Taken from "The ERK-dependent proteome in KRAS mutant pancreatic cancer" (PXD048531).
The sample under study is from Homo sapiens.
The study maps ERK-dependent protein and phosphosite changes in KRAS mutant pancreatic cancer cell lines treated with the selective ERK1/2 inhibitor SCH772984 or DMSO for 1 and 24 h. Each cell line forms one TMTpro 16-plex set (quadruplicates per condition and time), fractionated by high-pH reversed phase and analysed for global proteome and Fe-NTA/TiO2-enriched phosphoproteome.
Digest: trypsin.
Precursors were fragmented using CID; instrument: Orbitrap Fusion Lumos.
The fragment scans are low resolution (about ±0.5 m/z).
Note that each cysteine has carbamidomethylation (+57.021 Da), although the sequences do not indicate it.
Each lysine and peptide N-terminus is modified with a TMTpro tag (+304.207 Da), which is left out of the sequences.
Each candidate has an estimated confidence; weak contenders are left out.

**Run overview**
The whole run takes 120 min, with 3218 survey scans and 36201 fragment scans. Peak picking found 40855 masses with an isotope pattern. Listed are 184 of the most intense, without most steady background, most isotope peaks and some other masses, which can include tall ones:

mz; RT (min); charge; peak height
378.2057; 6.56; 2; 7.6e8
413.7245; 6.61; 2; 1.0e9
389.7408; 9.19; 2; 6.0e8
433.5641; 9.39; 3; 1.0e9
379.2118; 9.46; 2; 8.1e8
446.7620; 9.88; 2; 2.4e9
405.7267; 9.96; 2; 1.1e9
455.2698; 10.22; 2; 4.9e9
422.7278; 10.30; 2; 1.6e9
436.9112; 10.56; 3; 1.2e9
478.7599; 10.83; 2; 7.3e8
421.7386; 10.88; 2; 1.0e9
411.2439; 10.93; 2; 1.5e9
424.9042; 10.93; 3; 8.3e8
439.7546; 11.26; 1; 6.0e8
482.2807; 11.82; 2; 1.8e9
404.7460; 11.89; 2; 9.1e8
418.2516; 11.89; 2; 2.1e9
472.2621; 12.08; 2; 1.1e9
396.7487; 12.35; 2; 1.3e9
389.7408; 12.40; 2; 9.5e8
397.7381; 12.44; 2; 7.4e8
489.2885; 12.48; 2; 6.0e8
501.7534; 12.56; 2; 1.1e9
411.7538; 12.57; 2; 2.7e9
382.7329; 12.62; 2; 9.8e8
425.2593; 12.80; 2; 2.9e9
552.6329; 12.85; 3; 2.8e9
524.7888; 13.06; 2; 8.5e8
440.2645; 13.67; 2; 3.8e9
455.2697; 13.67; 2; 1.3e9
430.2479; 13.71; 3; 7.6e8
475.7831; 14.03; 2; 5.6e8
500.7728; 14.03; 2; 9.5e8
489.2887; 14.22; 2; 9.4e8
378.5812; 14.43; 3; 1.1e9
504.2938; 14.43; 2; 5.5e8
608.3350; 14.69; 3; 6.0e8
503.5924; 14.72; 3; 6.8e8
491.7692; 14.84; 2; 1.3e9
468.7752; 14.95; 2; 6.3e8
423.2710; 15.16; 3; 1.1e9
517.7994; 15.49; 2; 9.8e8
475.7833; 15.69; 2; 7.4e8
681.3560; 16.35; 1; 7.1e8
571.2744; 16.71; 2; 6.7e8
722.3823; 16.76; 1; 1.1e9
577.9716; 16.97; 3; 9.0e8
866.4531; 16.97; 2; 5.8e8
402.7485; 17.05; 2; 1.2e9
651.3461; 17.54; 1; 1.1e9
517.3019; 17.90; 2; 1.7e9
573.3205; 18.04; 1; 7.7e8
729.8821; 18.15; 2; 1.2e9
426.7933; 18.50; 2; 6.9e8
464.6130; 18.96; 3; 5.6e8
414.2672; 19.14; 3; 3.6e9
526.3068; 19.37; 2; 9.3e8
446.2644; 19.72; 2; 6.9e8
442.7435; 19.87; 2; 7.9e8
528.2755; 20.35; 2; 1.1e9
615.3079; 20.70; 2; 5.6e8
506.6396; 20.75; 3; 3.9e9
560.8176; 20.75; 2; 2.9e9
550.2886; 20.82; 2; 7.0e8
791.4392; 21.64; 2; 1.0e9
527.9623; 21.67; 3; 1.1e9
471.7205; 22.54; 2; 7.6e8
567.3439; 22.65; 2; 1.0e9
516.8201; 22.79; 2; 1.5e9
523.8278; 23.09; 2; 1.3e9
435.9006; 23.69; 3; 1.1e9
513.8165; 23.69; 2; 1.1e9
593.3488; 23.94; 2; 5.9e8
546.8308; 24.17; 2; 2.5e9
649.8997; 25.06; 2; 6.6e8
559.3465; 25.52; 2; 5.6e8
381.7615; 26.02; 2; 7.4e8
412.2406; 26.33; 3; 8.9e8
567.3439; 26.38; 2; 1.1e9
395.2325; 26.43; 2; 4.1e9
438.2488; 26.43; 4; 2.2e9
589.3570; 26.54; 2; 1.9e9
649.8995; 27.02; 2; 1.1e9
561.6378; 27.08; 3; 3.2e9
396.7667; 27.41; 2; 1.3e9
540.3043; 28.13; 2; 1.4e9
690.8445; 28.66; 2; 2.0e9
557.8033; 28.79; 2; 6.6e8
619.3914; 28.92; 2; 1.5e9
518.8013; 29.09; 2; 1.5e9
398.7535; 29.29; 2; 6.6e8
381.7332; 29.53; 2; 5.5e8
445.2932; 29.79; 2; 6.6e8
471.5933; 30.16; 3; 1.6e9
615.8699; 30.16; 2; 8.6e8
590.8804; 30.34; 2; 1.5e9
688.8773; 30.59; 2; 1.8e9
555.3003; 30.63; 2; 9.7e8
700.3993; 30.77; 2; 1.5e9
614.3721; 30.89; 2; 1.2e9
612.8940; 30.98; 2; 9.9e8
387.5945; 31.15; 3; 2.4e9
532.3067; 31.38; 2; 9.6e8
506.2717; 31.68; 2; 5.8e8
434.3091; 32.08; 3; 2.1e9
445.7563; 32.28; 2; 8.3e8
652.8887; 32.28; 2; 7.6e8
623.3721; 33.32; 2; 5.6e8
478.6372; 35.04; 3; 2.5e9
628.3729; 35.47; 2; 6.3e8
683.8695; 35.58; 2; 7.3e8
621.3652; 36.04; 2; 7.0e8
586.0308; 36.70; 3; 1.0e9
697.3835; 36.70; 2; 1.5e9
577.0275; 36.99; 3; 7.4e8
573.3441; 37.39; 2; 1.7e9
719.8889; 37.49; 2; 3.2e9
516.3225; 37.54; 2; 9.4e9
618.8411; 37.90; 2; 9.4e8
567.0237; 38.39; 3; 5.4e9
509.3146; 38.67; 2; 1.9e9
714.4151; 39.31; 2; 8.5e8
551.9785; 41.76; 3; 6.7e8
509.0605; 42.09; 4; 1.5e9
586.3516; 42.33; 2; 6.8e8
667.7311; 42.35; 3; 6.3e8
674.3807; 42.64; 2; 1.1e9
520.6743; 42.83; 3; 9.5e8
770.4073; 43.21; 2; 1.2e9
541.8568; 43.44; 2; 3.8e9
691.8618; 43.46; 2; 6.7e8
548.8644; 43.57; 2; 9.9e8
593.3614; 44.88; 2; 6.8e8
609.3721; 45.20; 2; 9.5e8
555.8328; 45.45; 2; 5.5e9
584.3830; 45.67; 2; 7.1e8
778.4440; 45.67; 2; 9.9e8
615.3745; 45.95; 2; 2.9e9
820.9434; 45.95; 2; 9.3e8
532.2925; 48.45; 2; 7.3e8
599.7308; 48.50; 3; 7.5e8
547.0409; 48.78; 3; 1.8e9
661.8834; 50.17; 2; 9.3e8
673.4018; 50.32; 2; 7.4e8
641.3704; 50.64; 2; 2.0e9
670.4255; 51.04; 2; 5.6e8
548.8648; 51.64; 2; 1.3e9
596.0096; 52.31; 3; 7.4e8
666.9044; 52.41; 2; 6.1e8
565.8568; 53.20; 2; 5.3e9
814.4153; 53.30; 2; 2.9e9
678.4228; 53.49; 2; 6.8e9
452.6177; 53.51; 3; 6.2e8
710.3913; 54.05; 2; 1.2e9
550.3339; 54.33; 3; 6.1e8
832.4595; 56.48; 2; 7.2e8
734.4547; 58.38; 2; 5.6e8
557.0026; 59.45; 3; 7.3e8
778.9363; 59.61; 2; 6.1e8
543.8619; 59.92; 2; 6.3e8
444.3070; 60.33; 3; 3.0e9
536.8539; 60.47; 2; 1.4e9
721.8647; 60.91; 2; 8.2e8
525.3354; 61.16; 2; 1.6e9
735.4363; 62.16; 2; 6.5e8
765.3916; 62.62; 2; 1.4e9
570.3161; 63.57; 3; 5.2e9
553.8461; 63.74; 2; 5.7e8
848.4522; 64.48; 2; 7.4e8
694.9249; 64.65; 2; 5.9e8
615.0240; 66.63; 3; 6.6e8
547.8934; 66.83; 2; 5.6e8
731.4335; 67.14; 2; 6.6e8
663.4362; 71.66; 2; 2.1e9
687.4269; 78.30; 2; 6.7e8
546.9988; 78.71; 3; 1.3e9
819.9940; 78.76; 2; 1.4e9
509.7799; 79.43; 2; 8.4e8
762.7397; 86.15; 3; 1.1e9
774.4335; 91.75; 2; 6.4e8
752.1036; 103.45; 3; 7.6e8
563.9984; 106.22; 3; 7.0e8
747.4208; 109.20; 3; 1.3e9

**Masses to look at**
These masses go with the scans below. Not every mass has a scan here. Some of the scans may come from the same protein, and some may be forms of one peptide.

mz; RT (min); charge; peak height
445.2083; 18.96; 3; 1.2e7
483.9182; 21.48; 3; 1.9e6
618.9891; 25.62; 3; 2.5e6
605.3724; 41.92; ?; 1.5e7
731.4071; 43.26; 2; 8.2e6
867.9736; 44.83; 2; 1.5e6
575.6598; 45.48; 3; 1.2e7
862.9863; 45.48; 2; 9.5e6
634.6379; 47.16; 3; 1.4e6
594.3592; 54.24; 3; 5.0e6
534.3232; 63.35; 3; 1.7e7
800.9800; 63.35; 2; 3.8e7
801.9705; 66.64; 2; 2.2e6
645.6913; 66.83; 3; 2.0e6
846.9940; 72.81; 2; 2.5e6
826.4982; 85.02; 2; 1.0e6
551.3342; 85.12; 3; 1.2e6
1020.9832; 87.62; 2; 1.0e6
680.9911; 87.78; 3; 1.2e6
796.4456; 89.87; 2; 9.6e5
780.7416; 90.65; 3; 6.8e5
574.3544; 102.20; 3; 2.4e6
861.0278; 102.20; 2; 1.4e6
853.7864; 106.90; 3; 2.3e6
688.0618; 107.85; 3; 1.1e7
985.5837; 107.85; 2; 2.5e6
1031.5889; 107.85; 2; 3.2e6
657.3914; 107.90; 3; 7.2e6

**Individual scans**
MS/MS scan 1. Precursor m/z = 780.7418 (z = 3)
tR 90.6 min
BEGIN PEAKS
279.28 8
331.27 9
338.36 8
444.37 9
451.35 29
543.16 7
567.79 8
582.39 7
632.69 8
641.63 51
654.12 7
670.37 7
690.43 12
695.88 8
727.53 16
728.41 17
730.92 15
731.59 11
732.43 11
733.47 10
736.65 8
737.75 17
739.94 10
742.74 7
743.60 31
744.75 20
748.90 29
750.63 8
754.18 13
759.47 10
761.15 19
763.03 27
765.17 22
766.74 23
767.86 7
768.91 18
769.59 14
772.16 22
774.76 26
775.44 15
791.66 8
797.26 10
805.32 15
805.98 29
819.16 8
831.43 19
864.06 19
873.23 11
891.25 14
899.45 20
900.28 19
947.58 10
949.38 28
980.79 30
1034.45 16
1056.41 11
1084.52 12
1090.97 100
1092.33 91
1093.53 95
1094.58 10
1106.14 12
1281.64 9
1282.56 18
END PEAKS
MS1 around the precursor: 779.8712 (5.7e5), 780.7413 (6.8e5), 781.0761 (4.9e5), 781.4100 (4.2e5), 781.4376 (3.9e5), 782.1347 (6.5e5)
Peaks accounted for: nothing assigned
Best hit: unknown

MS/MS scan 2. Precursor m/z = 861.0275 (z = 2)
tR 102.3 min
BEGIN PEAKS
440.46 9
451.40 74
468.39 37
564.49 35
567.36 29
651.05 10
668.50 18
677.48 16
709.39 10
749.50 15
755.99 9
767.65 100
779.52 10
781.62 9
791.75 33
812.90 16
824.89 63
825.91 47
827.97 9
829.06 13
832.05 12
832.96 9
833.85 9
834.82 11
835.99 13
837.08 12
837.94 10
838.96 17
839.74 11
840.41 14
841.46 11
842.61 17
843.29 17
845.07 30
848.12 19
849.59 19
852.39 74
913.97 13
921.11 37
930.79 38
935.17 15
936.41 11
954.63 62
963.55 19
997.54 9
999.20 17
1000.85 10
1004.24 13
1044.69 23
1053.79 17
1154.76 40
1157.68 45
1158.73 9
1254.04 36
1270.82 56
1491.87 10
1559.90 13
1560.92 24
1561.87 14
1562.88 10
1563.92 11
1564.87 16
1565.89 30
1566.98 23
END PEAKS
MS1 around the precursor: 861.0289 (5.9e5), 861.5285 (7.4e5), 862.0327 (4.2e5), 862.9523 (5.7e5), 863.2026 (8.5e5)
Peaks accounted for:
- a1, 440.46
- y1, 451.40
- b1, 468.39
- y2, 564.49
- b2, 567.36
- b3, 668.50
- y3, 677.48
- b4-H2O, 749.50
- b4, 767.65
- y4, 791.75
- precursor-H2O^2, 852.39
- y5, 954.63
- b6, 1044.69
- y6, 1053.79
- y7, 1154.76
- b7, 1157.68
- b7 13C, 1158.73
- y8, 1254.04
- b8, 1270.82
Best hit: YVTVYNLIK - very strong
Protein: Ubiquitin carboxyl-terminal hydrolase 8 (USP8, P40818)

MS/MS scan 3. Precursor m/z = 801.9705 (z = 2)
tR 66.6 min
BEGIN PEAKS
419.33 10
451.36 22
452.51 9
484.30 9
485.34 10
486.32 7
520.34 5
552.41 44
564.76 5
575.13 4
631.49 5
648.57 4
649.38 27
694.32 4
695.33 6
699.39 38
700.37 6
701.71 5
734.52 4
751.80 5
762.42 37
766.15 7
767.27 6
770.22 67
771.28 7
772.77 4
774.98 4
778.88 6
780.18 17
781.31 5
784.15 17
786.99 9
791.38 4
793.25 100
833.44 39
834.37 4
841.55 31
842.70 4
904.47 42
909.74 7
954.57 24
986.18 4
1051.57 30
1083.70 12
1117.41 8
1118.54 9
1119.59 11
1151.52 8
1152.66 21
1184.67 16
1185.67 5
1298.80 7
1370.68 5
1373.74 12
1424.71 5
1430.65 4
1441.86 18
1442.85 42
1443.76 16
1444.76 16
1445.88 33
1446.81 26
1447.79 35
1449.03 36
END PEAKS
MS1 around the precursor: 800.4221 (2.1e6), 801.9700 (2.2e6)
Peaks accounted for:
- b1, 419.33
- y1, 451.36
- y1 13C, 452.51
- b2, 520.34
- y2, 552.41
- b3, 649.38
- y3, 699.39
- y3 13C, 700.37
- a4, 734.52
- b4, 762.42
- precursor-H2O^2, 793.25
- b5, 833.44
- b5 13C, 834.37
- y5, 841.55
- y5 13C, 842.70
- b6, 904.47
- y6, 954.57
- b7, 1051.57
- y7, 1083.70
- b8, 1152.66
- y8, 1184.67
- y8 13C, 1185.67
Best hit: NTELAAFTK - very strong
Protein: Protein S100-A11 (S100A11, P31949)

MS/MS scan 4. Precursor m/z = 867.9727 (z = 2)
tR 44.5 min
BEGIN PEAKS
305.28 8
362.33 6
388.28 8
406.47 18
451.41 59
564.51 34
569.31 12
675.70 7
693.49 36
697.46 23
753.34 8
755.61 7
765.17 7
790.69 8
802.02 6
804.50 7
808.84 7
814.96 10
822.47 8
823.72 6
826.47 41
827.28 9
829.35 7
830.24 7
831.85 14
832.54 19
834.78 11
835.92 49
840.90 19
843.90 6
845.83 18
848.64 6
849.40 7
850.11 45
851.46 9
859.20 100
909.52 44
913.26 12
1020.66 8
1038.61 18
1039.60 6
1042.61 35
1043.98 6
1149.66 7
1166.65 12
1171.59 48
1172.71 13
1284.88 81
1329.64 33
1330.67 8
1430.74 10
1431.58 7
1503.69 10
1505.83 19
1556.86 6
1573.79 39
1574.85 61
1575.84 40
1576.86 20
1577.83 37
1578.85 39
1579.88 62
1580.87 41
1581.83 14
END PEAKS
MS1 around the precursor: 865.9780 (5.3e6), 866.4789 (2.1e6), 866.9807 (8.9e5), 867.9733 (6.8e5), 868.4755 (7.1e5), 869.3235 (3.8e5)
Peaks accounted for:
- b1, 406.47
- y1, 451.41
- y2, 564.51
- b2, 569.31
- y3, 693.49
- b3, 697.46
- y4-H2O, 804.50
- y4, 822.47
- b4, 826.47
- b4 13C, 827.28
- precursor-H2O^2, 859.20
- y5, 909.52
- y6-H2O, 1020.66
- y6, 1038.61
- y6 13C, 1039.60
- b6, 1042.61
- y7-NH3, 1149.66
- y7, 1166.65
- b7, 1171.59
- b7 13C, 1172.71
- y8, 1329.64
- y8 13C, 1330.67
Best hit: TYQESEEIK - very strong
Protein: Coiled-coil domain-containing protein 186 (CCDC186, Q7Z3E2)

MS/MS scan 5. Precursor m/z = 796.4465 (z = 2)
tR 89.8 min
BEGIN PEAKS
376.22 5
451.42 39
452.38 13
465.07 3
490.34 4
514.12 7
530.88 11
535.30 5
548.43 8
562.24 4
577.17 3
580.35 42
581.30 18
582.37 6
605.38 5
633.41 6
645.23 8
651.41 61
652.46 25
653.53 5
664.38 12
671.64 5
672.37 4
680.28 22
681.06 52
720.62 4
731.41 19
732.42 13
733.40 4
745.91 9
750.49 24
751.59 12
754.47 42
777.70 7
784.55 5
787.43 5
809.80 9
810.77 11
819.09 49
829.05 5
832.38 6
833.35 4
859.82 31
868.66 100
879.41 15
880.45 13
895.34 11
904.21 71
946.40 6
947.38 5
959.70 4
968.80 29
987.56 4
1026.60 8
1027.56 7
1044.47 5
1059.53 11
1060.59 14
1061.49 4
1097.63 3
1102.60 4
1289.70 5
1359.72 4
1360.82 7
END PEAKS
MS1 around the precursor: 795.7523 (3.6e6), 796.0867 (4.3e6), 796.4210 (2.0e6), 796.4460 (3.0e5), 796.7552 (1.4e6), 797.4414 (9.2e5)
Peaks accounted for:
- y4, 490.34
- y5, 605.38
- precursor-H2O^2, 787.43
- y7, 819.09
- a6, 959.70
- b6, 987.56
- b7, 1102.60
Best hit: EIILVDDLSDR - weak
Protein: Polypeptide N-acetylgalactosaminyltransferase 4 (GALNT4, Q8N4A0), if the peptide is right

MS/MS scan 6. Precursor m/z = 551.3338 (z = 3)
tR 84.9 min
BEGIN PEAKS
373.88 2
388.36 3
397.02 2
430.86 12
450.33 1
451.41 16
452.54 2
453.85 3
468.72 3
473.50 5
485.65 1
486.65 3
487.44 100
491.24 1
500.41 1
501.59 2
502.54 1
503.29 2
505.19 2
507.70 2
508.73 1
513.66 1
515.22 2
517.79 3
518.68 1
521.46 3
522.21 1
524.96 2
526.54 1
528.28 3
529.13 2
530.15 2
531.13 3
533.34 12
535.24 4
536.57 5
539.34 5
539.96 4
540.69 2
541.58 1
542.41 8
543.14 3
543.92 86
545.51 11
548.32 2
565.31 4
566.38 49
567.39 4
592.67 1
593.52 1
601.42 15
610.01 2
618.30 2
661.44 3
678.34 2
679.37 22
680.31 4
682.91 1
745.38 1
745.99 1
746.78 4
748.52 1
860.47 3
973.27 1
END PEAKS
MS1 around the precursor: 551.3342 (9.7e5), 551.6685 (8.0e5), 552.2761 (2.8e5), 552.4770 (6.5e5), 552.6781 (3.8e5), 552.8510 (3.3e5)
Peaks accounted for:
- y4^2, 397.02
- b5^2, 430.86
- y1, 451.41
- y1 13C, 452.54
- y5^2, 453.85
- b6^2, 487.44
- b2, 505.19
- b7^2, 543.92
- precursor-H2O^3, 545.51
- y2-H2O, 548.32
- y2, 566.38
- y2 13C, 567.39
- b8^2, 601.42
- y3-H2O, 661.44
- y3, 679.37
- y3 13C, 680.31
- b5, 860.47
Best hit: AEIQNLLDK - very strong
Protein: Coiled-coil domain-containing protein 186 (CCDC186, Q7Z3E2)

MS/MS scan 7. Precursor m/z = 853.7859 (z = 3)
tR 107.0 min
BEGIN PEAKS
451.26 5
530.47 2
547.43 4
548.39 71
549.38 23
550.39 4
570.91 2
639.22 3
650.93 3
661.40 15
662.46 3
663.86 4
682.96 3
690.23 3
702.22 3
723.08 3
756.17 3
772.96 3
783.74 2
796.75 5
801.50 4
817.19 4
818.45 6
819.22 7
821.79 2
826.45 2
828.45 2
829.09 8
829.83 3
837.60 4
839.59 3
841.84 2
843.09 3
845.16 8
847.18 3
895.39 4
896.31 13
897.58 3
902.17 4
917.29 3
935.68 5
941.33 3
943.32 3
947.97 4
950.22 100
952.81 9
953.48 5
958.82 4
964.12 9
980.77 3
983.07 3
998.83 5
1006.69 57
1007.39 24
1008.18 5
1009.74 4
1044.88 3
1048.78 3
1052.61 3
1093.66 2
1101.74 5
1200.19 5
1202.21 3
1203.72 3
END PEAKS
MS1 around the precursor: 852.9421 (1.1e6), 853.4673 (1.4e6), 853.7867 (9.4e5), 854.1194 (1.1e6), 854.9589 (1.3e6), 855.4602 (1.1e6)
Peaks accounted for:
- y1, 451.26
- y2, 548.39
- y2 13C, 549.38
- y3, 661.40
- y3 13C, 662.46
- b14^2, 950.22
- b15^2, 1006.69
Best hit: FLDGNEMTLADCNLLPK - moderate
Protein: Chloride intracellular channel protein 4 (CLIC4, Q9Y696), if the peptide is right

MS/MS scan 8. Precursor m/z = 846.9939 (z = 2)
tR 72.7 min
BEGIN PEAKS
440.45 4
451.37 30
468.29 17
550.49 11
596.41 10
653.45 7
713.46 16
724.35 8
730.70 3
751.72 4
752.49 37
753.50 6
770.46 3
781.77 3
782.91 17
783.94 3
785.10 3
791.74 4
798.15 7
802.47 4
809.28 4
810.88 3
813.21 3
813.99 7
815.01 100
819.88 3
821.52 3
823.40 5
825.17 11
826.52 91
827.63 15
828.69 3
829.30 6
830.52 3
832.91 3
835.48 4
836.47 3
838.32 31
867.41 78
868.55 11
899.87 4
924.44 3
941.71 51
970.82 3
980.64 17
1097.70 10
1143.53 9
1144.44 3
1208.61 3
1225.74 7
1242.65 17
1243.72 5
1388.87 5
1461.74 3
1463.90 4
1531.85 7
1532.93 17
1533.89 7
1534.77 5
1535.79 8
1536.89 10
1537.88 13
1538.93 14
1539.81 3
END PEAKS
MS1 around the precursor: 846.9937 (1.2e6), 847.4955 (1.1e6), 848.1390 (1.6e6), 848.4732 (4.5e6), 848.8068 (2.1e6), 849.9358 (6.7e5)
Peaks accounted for:
- a1, 440.45
- y1, 451.37
- b1, 468.29
- y2, 550.49
- b2, 596.41
- b3, 653.45
- y3, 713.46
- b4, 752.49
- b4 13C, 753.50
- y4, 826.52
- y4 13C, 827.63
- precursor-H2O^2, 838.32
- b5, 867.41
- b5 13C, 868.55
- y5, 941.71
- b6, 980.64
- y7, 1097.70
- b7, 1143.53
- b7 13C, 1144.44
- b8, 1242.65
- b8 13C, 1243.72
Best hit: YQGVN[Deamidated]LYVK - very strong
Protein: Polyadenylate-binding protein 1 (PABPC1, P11940) (or a close relative)

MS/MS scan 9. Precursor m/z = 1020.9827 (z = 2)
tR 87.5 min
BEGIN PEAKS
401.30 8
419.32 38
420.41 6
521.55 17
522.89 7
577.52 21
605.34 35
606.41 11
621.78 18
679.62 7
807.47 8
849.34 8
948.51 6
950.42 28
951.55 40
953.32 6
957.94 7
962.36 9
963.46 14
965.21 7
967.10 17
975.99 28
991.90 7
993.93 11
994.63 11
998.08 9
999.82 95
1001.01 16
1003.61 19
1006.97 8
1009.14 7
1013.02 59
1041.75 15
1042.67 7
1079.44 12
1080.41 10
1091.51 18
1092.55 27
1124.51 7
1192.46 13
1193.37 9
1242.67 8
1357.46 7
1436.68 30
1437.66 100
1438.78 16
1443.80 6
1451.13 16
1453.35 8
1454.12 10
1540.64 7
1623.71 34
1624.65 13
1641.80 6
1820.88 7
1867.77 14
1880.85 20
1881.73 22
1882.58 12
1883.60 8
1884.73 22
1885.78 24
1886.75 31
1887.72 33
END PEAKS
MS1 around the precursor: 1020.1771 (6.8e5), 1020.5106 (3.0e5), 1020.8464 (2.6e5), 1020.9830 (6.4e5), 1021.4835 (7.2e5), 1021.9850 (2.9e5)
Peaks accounted for:
- y3, 401.30
- b1, 419.32
- b1 13C, 420.41
- a2, 577.52
- b2, 605.34
- b2 13C, 606.41
- y8, 950.42
- y9, 1079.44
- y9 13C, 1080.41
- b6, 1091.51
- y10, 1192.46
- y10 13C, 1193.37
- y12, 1436.68
- b11-NH3, 1623.71
- b11-NH3 13C, 1624.65
Best hit: NWPFLEGCACTPER - strong
Protein: Baculoviral IAP repeat-containing protein 5 (BIRC5, O15392)

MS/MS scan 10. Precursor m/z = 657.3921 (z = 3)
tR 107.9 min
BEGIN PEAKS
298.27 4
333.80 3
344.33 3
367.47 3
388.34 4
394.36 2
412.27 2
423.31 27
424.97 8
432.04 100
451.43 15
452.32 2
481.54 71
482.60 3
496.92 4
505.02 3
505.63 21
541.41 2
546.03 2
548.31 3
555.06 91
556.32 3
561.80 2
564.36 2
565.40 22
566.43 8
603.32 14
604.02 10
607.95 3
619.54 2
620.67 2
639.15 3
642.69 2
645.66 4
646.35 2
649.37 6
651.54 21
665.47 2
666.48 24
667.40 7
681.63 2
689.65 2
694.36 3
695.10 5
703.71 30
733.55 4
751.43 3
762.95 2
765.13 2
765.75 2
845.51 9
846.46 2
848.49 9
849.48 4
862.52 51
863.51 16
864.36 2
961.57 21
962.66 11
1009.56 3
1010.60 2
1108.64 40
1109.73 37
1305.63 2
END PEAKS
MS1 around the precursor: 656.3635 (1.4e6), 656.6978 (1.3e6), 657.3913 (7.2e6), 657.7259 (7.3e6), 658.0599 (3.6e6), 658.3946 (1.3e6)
Peaks accounted for:
- y3^2, 333.80
- y5^2, 432.04
- y1, 451.43
- y1 13C, 452.32
- b6^2, 481.54
- y6^2, 505.63
- y2-NH3, 548.31
- b7^2, 555.06
- y2, 565.40
- y2 13C, 566.43
- b8^2, 603.32
- y8^2, 619.54
- y3-NH3, 649.37
- precursor-H2O^3, 651.54
- y3, 666.48
- y3 13C, 667.40
- b10-H2O^2, 694.36
- b10^2, 703.71
- b4, 733.55
- b11-H2O^2, 751.43
- y5-NH3, 845.51
- y5-NH3 13C, 846.46
- b5, 848.49
- b5 13C, 849.48
- y5, 862.52
- y5 13C, 863.51
- b6, 961.57
- b6 13C, 962.66
- y6, 1009.56
- y6 13C, 1010.60
- b7, 1108.64
Best hit: PFAIDIFPVTNK - very strong
Protein: Inactive C-alpha-formylglycine-generating enzyme 2 (SUMF2, Q8NBJ7)

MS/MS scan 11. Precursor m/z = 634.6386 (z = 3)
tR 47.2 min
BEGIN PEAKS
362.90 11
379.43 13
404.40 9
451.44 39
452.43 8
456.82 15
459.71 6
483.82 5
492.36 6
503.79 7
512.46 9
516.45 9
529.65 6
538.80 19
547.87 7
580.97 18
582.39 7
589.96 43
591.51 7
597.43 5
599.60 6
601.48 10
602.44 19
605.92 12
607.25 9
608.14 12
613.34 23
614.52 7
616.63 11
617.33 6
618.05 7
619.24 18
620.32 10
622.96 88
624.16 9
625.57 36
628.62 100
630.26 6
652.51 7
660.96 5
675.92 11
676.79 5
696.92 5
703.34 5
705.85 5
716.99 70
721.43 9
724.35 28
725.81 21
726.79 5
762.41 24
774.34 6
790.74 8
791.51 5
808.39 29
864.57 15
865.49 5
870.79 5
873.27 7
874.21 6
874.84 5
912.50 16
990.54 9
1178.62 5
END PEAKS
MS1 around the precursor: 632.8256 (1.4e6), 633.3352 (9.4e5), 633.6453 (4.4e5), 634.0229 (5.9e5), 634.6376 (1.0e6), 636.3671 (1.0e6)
Peaks accounted for:
- b4^2, 362.90
- y3, 379.43
- y9^2, 483.82
- y4, 492.36
- b7^2, 512.46
- b8-H2O^2, 538.80
- b8^2, 547.87
- y11-H2O^2, 580.97
- b9-H2O^2, 582.39
- y11^2, 589.96
- b9^2, 591.51
- precursor-H2O^3, 628.62
- y6-H2O, 703.34
- b11^2, 705.85
- y14-H2O^2, 716.99
- y6, 721.43
- b4, 724.35
- y14^2, 725.81
- b12^2, 762.41
- b13^2, 790.74
- y7, 808.39
- b14^2, 864.57
- y11, 1178.62
Best hit: M[Oxidation]GNTPDSASDNLGFR - very strong
Protein: Inactive C-alpha-formylglycine-generating enzyme 2 (SUMF2, Q8NBJ7)

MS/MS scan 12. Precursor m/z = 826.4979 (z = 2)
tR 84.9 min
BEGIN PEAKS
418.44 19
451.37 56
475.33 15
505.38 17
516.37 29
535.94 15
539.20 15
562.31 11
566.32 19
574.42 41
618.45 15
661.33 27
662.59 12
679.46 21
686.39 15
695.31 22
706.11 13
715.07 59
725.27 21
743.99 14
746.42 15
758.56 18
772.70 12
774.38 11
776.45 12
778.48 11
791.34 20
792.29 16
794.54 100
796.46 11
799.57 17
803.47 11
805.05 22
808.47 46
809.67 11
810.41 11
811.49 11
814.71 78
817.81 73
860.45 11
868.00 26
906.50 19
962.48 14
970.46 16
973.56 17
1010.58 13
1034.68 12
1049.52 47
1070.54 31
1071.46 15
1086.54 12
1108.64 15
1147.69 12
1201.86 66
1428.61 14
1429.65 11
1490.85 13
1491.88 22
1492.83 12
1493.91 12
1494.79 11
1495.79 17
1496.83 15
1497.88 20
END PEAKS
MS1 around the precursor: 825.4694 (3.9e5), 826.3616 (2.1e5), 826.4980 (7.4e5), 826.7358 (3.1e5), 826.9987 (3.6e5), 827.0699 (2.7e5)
The same neutral mass as scan 6, in a different charge state and at about the same time. Recurring here: that scan's b2, b5, y1, y2 and y3.
Peaks accounted for:
- y1, 451.37
- b2, 505.38
- y2, 566.32
- y7^2, 574.42
- b3, 618.45
- y3, 679.46
- b4, 746.42
- precursor-H2O^2, 817.81
- b5, 860.45
- y5, 906.50
- b6, 973.56
- y6, 1034.68
- b7, 1086.54
- y7, 1147.69
- b8, 1201.86
Best hit: AEIQNLLDK - very strong
Protein: Coiled-coil domain-containing protein 186 (CCDC186, Q7Z3E2)

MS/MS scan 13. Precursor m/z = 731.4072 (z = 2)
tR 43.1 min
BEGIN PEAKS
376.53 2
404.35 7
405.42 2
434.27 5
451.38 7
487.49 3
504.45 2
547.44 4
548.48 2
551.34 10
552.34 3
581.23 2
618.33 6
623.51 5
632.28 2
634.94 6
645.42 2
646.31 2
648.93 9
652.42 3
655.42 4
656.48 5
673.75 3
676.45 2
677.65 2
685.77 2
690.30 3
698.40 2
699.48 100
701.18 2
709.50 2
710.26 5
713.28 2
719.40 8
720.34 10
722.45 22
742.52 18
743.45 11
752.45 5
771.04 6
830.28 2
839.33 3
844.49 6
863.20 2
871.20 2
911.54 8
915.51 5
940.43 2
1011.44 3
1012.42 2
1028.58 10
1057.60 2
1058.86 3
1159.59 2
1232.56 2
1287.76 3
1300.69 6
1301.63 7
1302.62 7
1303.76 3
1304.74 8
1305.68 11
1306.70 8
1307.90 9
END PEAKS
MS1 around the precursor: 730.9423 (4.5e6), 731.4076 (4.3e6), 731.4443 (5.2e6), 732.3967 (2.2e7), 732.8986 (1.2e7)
Peaks accounted for:
- y1, 451.38
- y2-H2O, 504.45
- b2, 581.23
- y3, 623.51
- b3, 710.26
- precursor-H2O^2, 722.45
- y4, 752.45
- b4, 839.33
- b5, 940.43
- y6, 1028.58
Best hit: EFEETAK - strong
Protein: Baculoviral IAP repeat-containing protein 5 (BIRC5, O15392)

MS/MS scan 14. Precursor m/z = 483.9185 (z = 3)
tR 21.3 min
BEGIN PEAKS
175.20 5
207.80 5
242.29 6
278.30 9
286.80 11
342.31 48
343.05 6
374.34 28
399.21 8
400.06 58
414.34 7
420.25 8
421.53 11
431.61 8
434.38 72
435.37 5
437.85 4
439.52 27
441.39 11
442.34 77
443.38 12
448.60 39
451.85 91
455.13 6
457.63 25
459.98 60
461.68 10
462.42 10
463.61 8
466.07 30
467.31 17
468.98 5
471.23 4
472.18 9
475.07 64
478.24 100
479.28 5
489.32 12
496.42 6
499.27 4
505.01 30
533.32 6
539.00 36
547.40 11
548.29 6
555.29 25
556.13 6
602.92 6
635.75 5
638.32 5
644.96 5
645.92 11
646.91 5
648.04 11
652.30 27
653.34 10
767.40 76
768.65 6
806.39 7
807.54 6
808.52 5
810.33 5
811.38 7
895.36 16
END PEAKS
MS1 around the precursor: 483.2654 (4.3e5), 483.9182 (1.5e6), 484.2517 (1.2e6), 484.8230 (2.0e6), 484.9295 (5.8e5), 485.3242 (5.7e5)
Peaks accounted for:
- y1, 175.20
- b2^2, 278.30
- b3^2, 342.31
- y3, 374.34
- b4^2, 400.06
- a1, 414.34
- b1, 442.34
- b1 13C, 443.38
- y7^2, 448.60
- y4-NH3 or b5-H2O^2, 472.18
- precursor-H2O^3, 478.24
- y4, 489.32
- y8^2, 505.01
- b6^2, 539.00
- b2, 555.29
- b2 13C, 556.13
- b7^2, 602.92
- b8^2, 638.32
- y5, 652.30
- y5 13C, 653.34
- y6, 767.40
- y7, 895.36
Best hit: HLQDYDQAR - very strong
Protein: Tetratricopeptide repeat protein 9C (TTC9C, Q8N5M4)

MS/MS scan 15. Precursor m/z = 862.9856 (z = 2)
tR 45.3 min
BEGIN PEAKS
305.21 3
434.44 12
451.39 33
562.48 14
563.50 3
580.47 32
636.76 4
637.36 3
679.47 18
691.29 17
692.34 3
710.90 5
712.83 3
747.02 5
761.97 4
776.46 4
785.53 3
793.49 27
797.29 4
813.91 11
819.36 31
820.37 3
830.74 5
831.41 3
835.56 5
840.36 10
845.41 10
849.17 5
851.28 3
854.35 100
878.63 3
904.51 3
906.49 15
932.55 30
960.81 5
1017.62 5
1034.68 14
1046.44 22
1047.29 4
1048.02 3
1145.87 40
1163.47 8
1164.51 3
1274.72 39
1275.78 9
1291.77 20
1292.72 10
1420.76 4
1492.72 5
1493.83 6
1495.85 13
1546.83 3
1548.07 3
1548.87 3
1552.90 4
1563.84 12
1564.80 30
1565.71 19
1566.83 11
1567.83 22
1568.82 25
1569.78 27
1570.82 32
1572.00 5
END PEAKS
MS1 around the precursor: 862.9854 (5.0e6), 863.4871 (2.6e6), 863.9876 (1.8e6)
Peaks accounted for:
- b1 or y1-NH3, 434.44
- y1, 451.39
- b2, 562.48
- y2, 580.47
- y3, 679.47
- b3, 691.29
- b3 13C, 692.34
- y4-NH3, 776.46
- y4, 793.49
- b4, 819.36
- b4 13C, 820.37
- precursor-H2O^2, 854.35
- a5, 904.51
- y5, 906.49
- b5, 932.55
- y6-NH3, 1017.62
- y6, 1034.68
- b6, 1046.44
- b6 13C, 1047.29
- b7, 1145.87
- y7, 1163.47
- y7 13C, 1164.51
- b8, 1274.72
- b8 13C, 1275.78
- y8, 1291.77
- y8 13C, 1292.72
Best hit: EQEQLNVEK - very strong
Protein: Thyroid receptor-interacting protein 11 (TRIP11, Q15643)

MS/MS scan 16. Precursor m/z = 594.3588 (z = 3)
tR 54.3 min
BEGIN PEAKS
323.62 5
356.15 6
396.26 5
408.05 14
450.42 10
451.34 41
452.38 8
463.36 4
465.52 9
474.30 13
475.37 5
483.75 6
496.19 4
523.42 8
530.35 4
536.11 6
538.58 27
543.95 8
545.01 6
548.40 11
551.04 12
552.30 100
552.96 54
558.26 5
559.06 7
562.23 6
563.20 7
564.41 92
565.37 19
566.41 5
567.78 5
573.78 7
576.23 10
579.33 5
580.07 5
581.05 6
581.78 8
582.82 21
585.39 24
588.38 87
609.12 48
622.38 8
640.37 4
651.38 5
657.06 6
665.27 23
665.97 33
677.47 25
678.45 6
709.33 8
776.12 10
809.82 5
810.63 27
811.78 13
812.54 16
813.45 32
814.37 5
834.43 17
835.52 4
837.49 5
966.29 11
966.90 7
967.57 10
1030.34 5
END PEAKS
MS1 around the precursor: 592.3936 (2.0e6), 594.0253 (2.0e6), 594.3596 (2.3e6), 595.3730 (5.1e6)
Peaks accounted for:
- y4^2, 408.05
- y1, 451.34
- y1 13C, 452.38
- b5^2, 483.75
- b6^2, 552.30
- y2, 564.41
- y2 13C, 565.37
- precursor-H2O^3, 588.38
- b7^2, 609.12
- b8^2, 665.27
- y3, 677.47
- y3 13C, 678.45
- b3, 709.33
- b4, 837.49
Best hit: YLQQEHIIK selected as M+1 - very strong
Protein: Coiled-coil domain-containing protein 186 (CCDC186, Q7Z3E2)

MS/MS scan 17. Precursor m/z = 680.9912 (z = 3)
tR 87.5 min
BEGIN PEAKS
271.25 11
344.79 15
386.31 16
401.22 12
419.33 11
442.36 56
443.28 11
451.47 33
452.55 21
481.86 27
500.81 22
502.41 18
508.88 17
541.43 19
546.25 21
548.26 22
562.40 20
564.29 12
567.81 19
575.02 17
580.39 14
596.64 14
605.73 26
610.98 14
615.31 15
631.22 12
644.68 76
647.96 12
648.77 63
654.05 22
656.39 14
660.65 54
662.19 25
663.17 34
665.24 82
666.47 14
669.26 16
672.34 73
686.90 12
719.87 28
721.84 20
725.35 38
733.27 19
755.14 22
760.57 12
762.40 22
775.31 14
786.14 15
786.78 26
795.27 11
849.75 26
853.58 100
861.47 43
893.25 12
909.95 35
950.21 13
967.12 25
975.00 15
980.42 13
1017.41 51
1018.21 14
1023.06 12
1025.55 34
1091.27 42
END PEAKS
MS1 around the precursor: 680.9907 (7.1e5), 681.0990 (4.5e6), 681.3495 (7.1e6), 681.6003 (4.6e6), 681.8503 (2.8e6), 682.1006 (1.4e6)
Peaks accounted for:
- y3, 401.22
- b1, 419.33
- y4, 502.41
- b7^2, 575.02
- y6, 733.27
- y7, 893.25
Best hit: NWPFLEGCACTPER - strong
Protein: Baculoviral IAP repeat-containing protein 5 (BIRC5, O15392)

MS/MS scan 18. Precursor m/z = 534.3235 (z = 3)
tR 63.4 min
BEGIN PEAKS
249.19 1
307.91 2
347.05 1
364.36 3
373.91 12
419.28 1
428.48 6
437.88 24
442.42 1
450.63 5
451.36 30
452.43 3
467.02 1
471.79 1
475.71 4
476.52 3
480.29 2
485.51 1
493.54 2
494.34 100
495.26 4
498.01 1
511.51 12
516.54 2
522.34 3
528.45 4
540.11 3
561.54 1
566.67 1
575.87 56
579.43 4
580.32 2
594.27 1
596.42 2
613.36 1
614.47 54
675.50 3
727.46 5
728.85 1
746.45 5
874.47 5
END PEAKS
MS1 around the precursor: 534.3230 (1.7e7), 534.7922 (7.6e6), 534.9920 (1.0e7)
Peaks accounted for:
- y2^2, 307.91
- y3^2, 364.36
- b4^2, 373.91
- y4^2, 428.48
- b5^2, 437.88
- y1, 451.36
- y1 13C, 452.43
- b6^2, 494.34
- b7^2, 575.87
- y2, 614.47
- b3, 675.50
- y3, 727.46
- b4, 746.45
- b5, 874.47
Best hit: LQEAQLYK - very strong
Protein: Tetratricopeptide repeat protein 9C (TTC9C, Q8N5M4)

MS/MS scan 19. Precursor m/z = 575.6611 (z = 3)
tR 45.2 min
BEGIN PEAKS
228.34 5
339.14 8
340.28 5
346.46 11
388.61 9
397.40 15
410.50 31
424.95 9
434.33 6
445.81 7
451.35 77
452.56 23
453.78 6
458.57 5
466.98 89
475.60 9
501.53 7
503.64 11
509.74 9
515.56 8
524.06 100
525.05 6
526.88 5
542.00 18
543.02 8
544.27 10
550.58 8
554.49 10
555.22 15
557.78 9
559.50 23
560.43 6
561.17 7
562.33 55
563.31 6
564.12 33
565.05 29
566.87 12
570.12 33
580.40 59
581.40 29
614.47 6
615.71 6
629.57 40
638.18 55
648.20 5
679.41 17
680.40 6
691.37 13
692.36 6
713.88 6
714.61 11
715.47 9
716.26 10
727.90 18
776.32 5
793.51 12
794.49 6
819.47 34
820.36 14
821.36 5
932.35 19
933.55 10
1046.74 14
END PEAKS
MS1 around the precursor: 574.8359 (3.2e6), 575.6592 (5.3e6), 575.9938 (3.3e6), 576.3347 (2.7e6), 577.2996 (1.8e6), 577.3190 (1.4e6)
Same neutral mass as scan 15, in a different charge state and at about the same time. The peaks in common include that scan's b2, b3, b4, y1, y2, y3 and y4.
Peaks accounted for:
- y4^2, 397.40
- b4^2, 410.50
- y1, 451.35
- b5^2, 466.98
- b6^2, 524.06
- b2-H2O, 544.27
- b2, 562.33
- b2 13C, 563.31
- y2, 580.40
- y2 13C, 581.40
- b8^2, 638.18
- y3, 679.41
- y3 13C, 680.40
- b3, 691.37
- b3 13C, 692.36
- y4, 793.51
- y4 13C, 794.49
- b4, 819.47
- b4 13C, 820.36
Best hit: EQEQLNVEK - very strong
Protein: Thyroid receptor-interacting protein 11 (TRIP11, Q15643)

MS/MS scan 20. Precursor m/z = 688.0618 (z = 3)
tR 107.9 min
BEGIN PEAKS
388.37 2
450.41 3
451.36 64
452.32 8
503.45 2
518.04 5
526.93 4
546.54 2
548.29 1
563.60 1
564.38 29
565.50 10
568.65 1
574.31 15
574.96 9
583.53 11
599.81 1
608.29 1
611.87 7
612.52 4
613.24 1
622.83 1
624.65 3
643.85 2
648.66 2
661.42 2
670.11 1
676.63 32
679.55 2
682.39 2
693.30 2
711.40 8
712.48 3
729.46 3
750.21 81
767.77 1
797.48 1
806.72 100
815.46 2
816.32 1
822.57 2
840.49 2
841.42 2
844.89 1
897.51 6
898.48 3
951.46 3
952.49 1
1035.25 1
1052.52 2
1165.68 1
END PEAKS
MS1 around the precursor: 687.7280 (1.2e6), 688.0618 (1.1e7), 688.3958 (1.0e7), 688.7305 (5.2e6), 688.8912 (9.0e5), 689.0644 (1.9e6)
Peaks accounted for:
- y1, 451.36
- y1 13C, 452.32
- b6^2, 526.93
- y2, 564.38
- y2 13C, 565.50
- b7-H2O^2, 574.31
- b7^2, 583.53
- b8^2, 611.87
- b9^2, 676.63
- y3, 711.40
- y3 13C, 712.48
- b10^2, 750.21
- b11^2, 806.72
- y11^2, 815.46
- y5, 897.51
- y5 13C, 898.48
- b5, 951.46
- b5 13C, 952.49
- b6, 1052.52
Best hit: QFEELTLGEFLK - very strong
Protein: Baculoviral IAP repeat-containing protein 5 (BIRC5, O15392)

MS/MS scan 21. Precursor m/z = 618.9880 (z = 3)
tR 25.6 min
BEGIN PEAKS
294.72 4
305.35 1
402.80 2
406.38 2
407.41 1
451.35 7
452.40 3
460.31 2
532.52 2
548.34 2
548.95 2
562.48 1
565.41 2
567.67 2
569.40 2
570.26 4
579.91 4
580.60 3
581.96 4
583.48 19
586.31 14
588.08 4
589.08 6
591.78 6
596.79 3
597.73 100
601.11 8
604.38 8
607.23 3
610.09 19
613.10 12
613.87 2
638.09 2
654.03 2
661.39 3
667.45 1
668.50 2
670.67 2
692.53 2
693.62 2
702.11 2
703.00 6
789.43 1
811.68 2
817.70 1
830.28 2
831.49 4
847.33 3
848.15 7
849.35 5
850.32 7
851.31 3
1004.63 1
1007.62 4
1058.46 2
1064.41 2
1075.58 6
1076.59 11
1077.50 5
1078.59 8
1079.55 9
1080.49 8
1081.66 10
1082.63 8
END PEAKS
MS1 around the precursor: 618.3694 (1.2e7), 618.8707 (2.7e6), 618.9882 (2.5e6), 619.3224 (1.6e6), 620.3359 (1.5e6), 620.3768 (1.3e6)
Peaks accounted for:
- y2, 588.08
- y7^2, 597.73
- precursor-H2O^3, 613.10
Best hit: NIEQM[Oxidation]DTDHK - very strong
Protein: Thyroid receptor-interacting protein 11 (TRIP11, Q15643)

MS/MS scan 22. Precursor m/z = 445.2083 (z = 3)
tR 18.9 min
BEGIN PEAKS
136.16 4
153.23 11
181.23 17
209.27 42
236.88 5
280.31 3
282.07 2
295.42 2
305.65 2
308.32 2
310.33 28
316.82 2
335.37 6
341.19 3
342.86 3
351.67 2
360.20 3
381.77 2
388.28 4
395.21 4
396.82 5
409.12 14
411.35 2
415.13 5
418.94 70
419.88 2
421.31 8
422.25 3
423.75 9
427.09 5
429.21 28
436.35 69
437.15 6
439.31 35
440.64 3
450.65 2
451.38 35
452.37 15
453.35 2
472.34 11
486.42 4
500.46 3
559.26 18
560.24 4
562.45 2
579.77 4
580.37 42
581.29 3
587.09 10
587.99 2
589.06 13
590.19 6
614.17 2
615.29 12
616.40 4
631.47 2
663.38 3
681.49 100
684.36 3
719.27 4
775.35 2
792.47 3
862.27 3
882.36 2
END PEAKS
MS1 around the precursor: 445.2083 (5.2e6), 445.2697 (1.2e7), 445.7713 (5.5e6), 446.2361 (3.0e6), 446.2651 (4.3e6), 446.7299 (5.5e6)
Peaks accounted for:
- Y immonium, 136.16
- y4^2, 280.31
- y2, 335.37
- y5^2, 360.20
- precursor-H2O^3, 439.31
- y3, 472.34
- b5^2, 500.46
- y4, 559.26
- y4 13C, 560.24
- b6^2, 580.37
- b2, 615.29
- b2 13C, 616.40
- y5, 719.27
- y6, 882.36
Best hit: FYCSHCR - very strong
Protein: Ubiquitin carboxyl-terminal hydrolase 8 (USP8, P40818)

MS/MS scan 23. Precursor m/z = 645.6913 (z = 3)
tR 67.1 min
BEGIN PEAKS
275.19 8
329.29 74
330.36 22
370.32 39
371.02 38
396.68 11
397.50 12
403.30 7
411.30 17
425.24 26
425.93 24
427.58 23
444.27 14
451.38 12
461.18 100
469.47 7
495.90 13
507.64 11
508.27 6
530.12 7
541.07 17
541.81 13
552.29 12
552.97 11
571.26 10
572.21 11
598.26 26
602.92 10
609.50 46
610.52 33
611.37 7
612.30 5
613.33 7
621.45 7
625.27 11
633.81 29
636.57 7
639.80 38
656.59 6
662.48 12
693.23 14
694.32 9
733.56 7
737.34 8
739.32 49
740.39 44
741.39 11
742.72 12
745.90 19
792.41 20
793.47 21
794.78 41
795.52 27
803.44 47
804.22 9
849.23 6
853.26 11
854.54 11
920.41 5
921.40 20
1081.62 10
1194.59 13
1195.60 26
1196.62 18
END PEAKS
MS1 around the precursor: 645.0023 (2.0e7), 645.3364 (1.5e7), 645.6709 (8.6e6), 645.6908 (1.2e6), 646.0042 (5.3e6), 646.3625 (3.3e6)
Peaks accounted for: nothing assigned
Best hit: not identified

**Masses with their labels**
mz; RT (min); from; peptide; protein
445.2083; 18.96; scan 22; FYCSHCR; USP8
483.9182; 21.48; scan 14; HLQDYDQAR; TTC9C
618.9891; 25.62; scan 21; NIEQM[Oxidation]DTDHK; TRIP11
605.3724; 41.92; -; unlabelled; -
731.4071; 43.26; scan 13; EFEETAK; BIRC5
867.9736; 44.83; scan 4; TYQESEEIK; CCDC186
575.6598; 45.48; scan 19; EQEQLNVEK; TRIP11
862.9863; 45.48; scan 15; EQEQLNVEK; TRIP11
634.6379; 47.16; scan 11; M[Oxidation]GNTPDSASDNLGFR; SUMF2
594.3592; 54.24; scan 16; YLQQEHIIK selected as M+1; CCDC186
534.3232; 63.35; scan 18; LQEAQLYK; TTC9C
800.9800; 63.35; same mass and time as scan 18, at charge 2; LQEAQLYK; TTC9C
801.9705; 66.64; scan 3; NTELAAFTK; S100A11
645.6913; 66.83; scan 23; unlabelled; -
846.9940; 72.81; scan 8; YQGVN[Deamidated]LYVK; PABPC1 (or a close relative)
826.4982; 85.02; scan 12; AEIQNLLDK; CCDC186
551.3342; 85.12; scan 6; AEIQNLLDK; CCDC186
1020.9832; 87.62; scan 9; NWPFLEGCACTPER; BIRC5
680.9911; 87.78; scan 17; NWPFLEGCACTPER; BIRC5
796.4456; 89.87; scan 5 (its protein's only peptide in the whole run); EIILVDDLSDR (uncertain); GALNT4, if the peptide is right (rests on one peptide)
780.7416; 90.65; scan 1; unlabelled; -
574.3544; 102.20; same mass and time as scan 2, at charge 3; YVTVYNLIK; USP8
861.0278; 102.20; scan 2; YVTVYNLIK; USP8
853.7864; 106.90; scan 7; FLDGNEMTLADCNLLPK (uncertain); CLIC4, if the peptide is right
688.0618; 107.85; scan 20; QFEELTLGEFLK; BIRC5
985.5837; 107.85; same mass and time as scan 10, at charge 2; PFAIDIFPVTNK; SUMF2
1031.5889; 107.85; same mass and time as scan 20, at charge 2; QFEELTLGEFLK; BIRC5
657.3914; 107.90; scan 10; PFAIDIFPVTNK; SUMF2

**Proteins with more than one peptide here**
- Scans 2 and 22: 2 peptides of Ubiquitin carboxyl-terminal hydrolase 8 (USP8, P40818). These scans cover residues 66-74 and 983-989 of its 1118 residues.
- Scans 4, 6, 12 and 16: 3 peptides of Coiled-coil domain-containing protein 186 (CCDC186, Q7Z3E2). These scans cover residues 202-210, 440-448 and 531-539 of its 898 residues.
- Scans 9, 13, 17 and 20: 3 peptides of Baculoviral IAP repeat-containing protein 5 (BIRC5, O15392). These scans cover residues 24-37, 92-103 and 123-129 of its 142 residues.
- Scans 10 and 11: 2 peptides of Inactive C-alpha-formylglycine-generating enzyme 2 (SUMF2, Q8NBJ7). These scans cover residues 61-72 and 275-289 of its 301 residues.
- Scans 14 and 18: 2 peptides of Tetratricopeptide repeat protein 9C (TTC9C, Q8N5M4). These scans cover residues 5-12 and 120-128 of its 171 residues.
- Scans 15, 19 and 21: 2 peptides of Thyroid receptor-interacting protein 11 (TRIP11, Q15643). These scans cover residues 335-343 and 781-790 of its 1979 residues.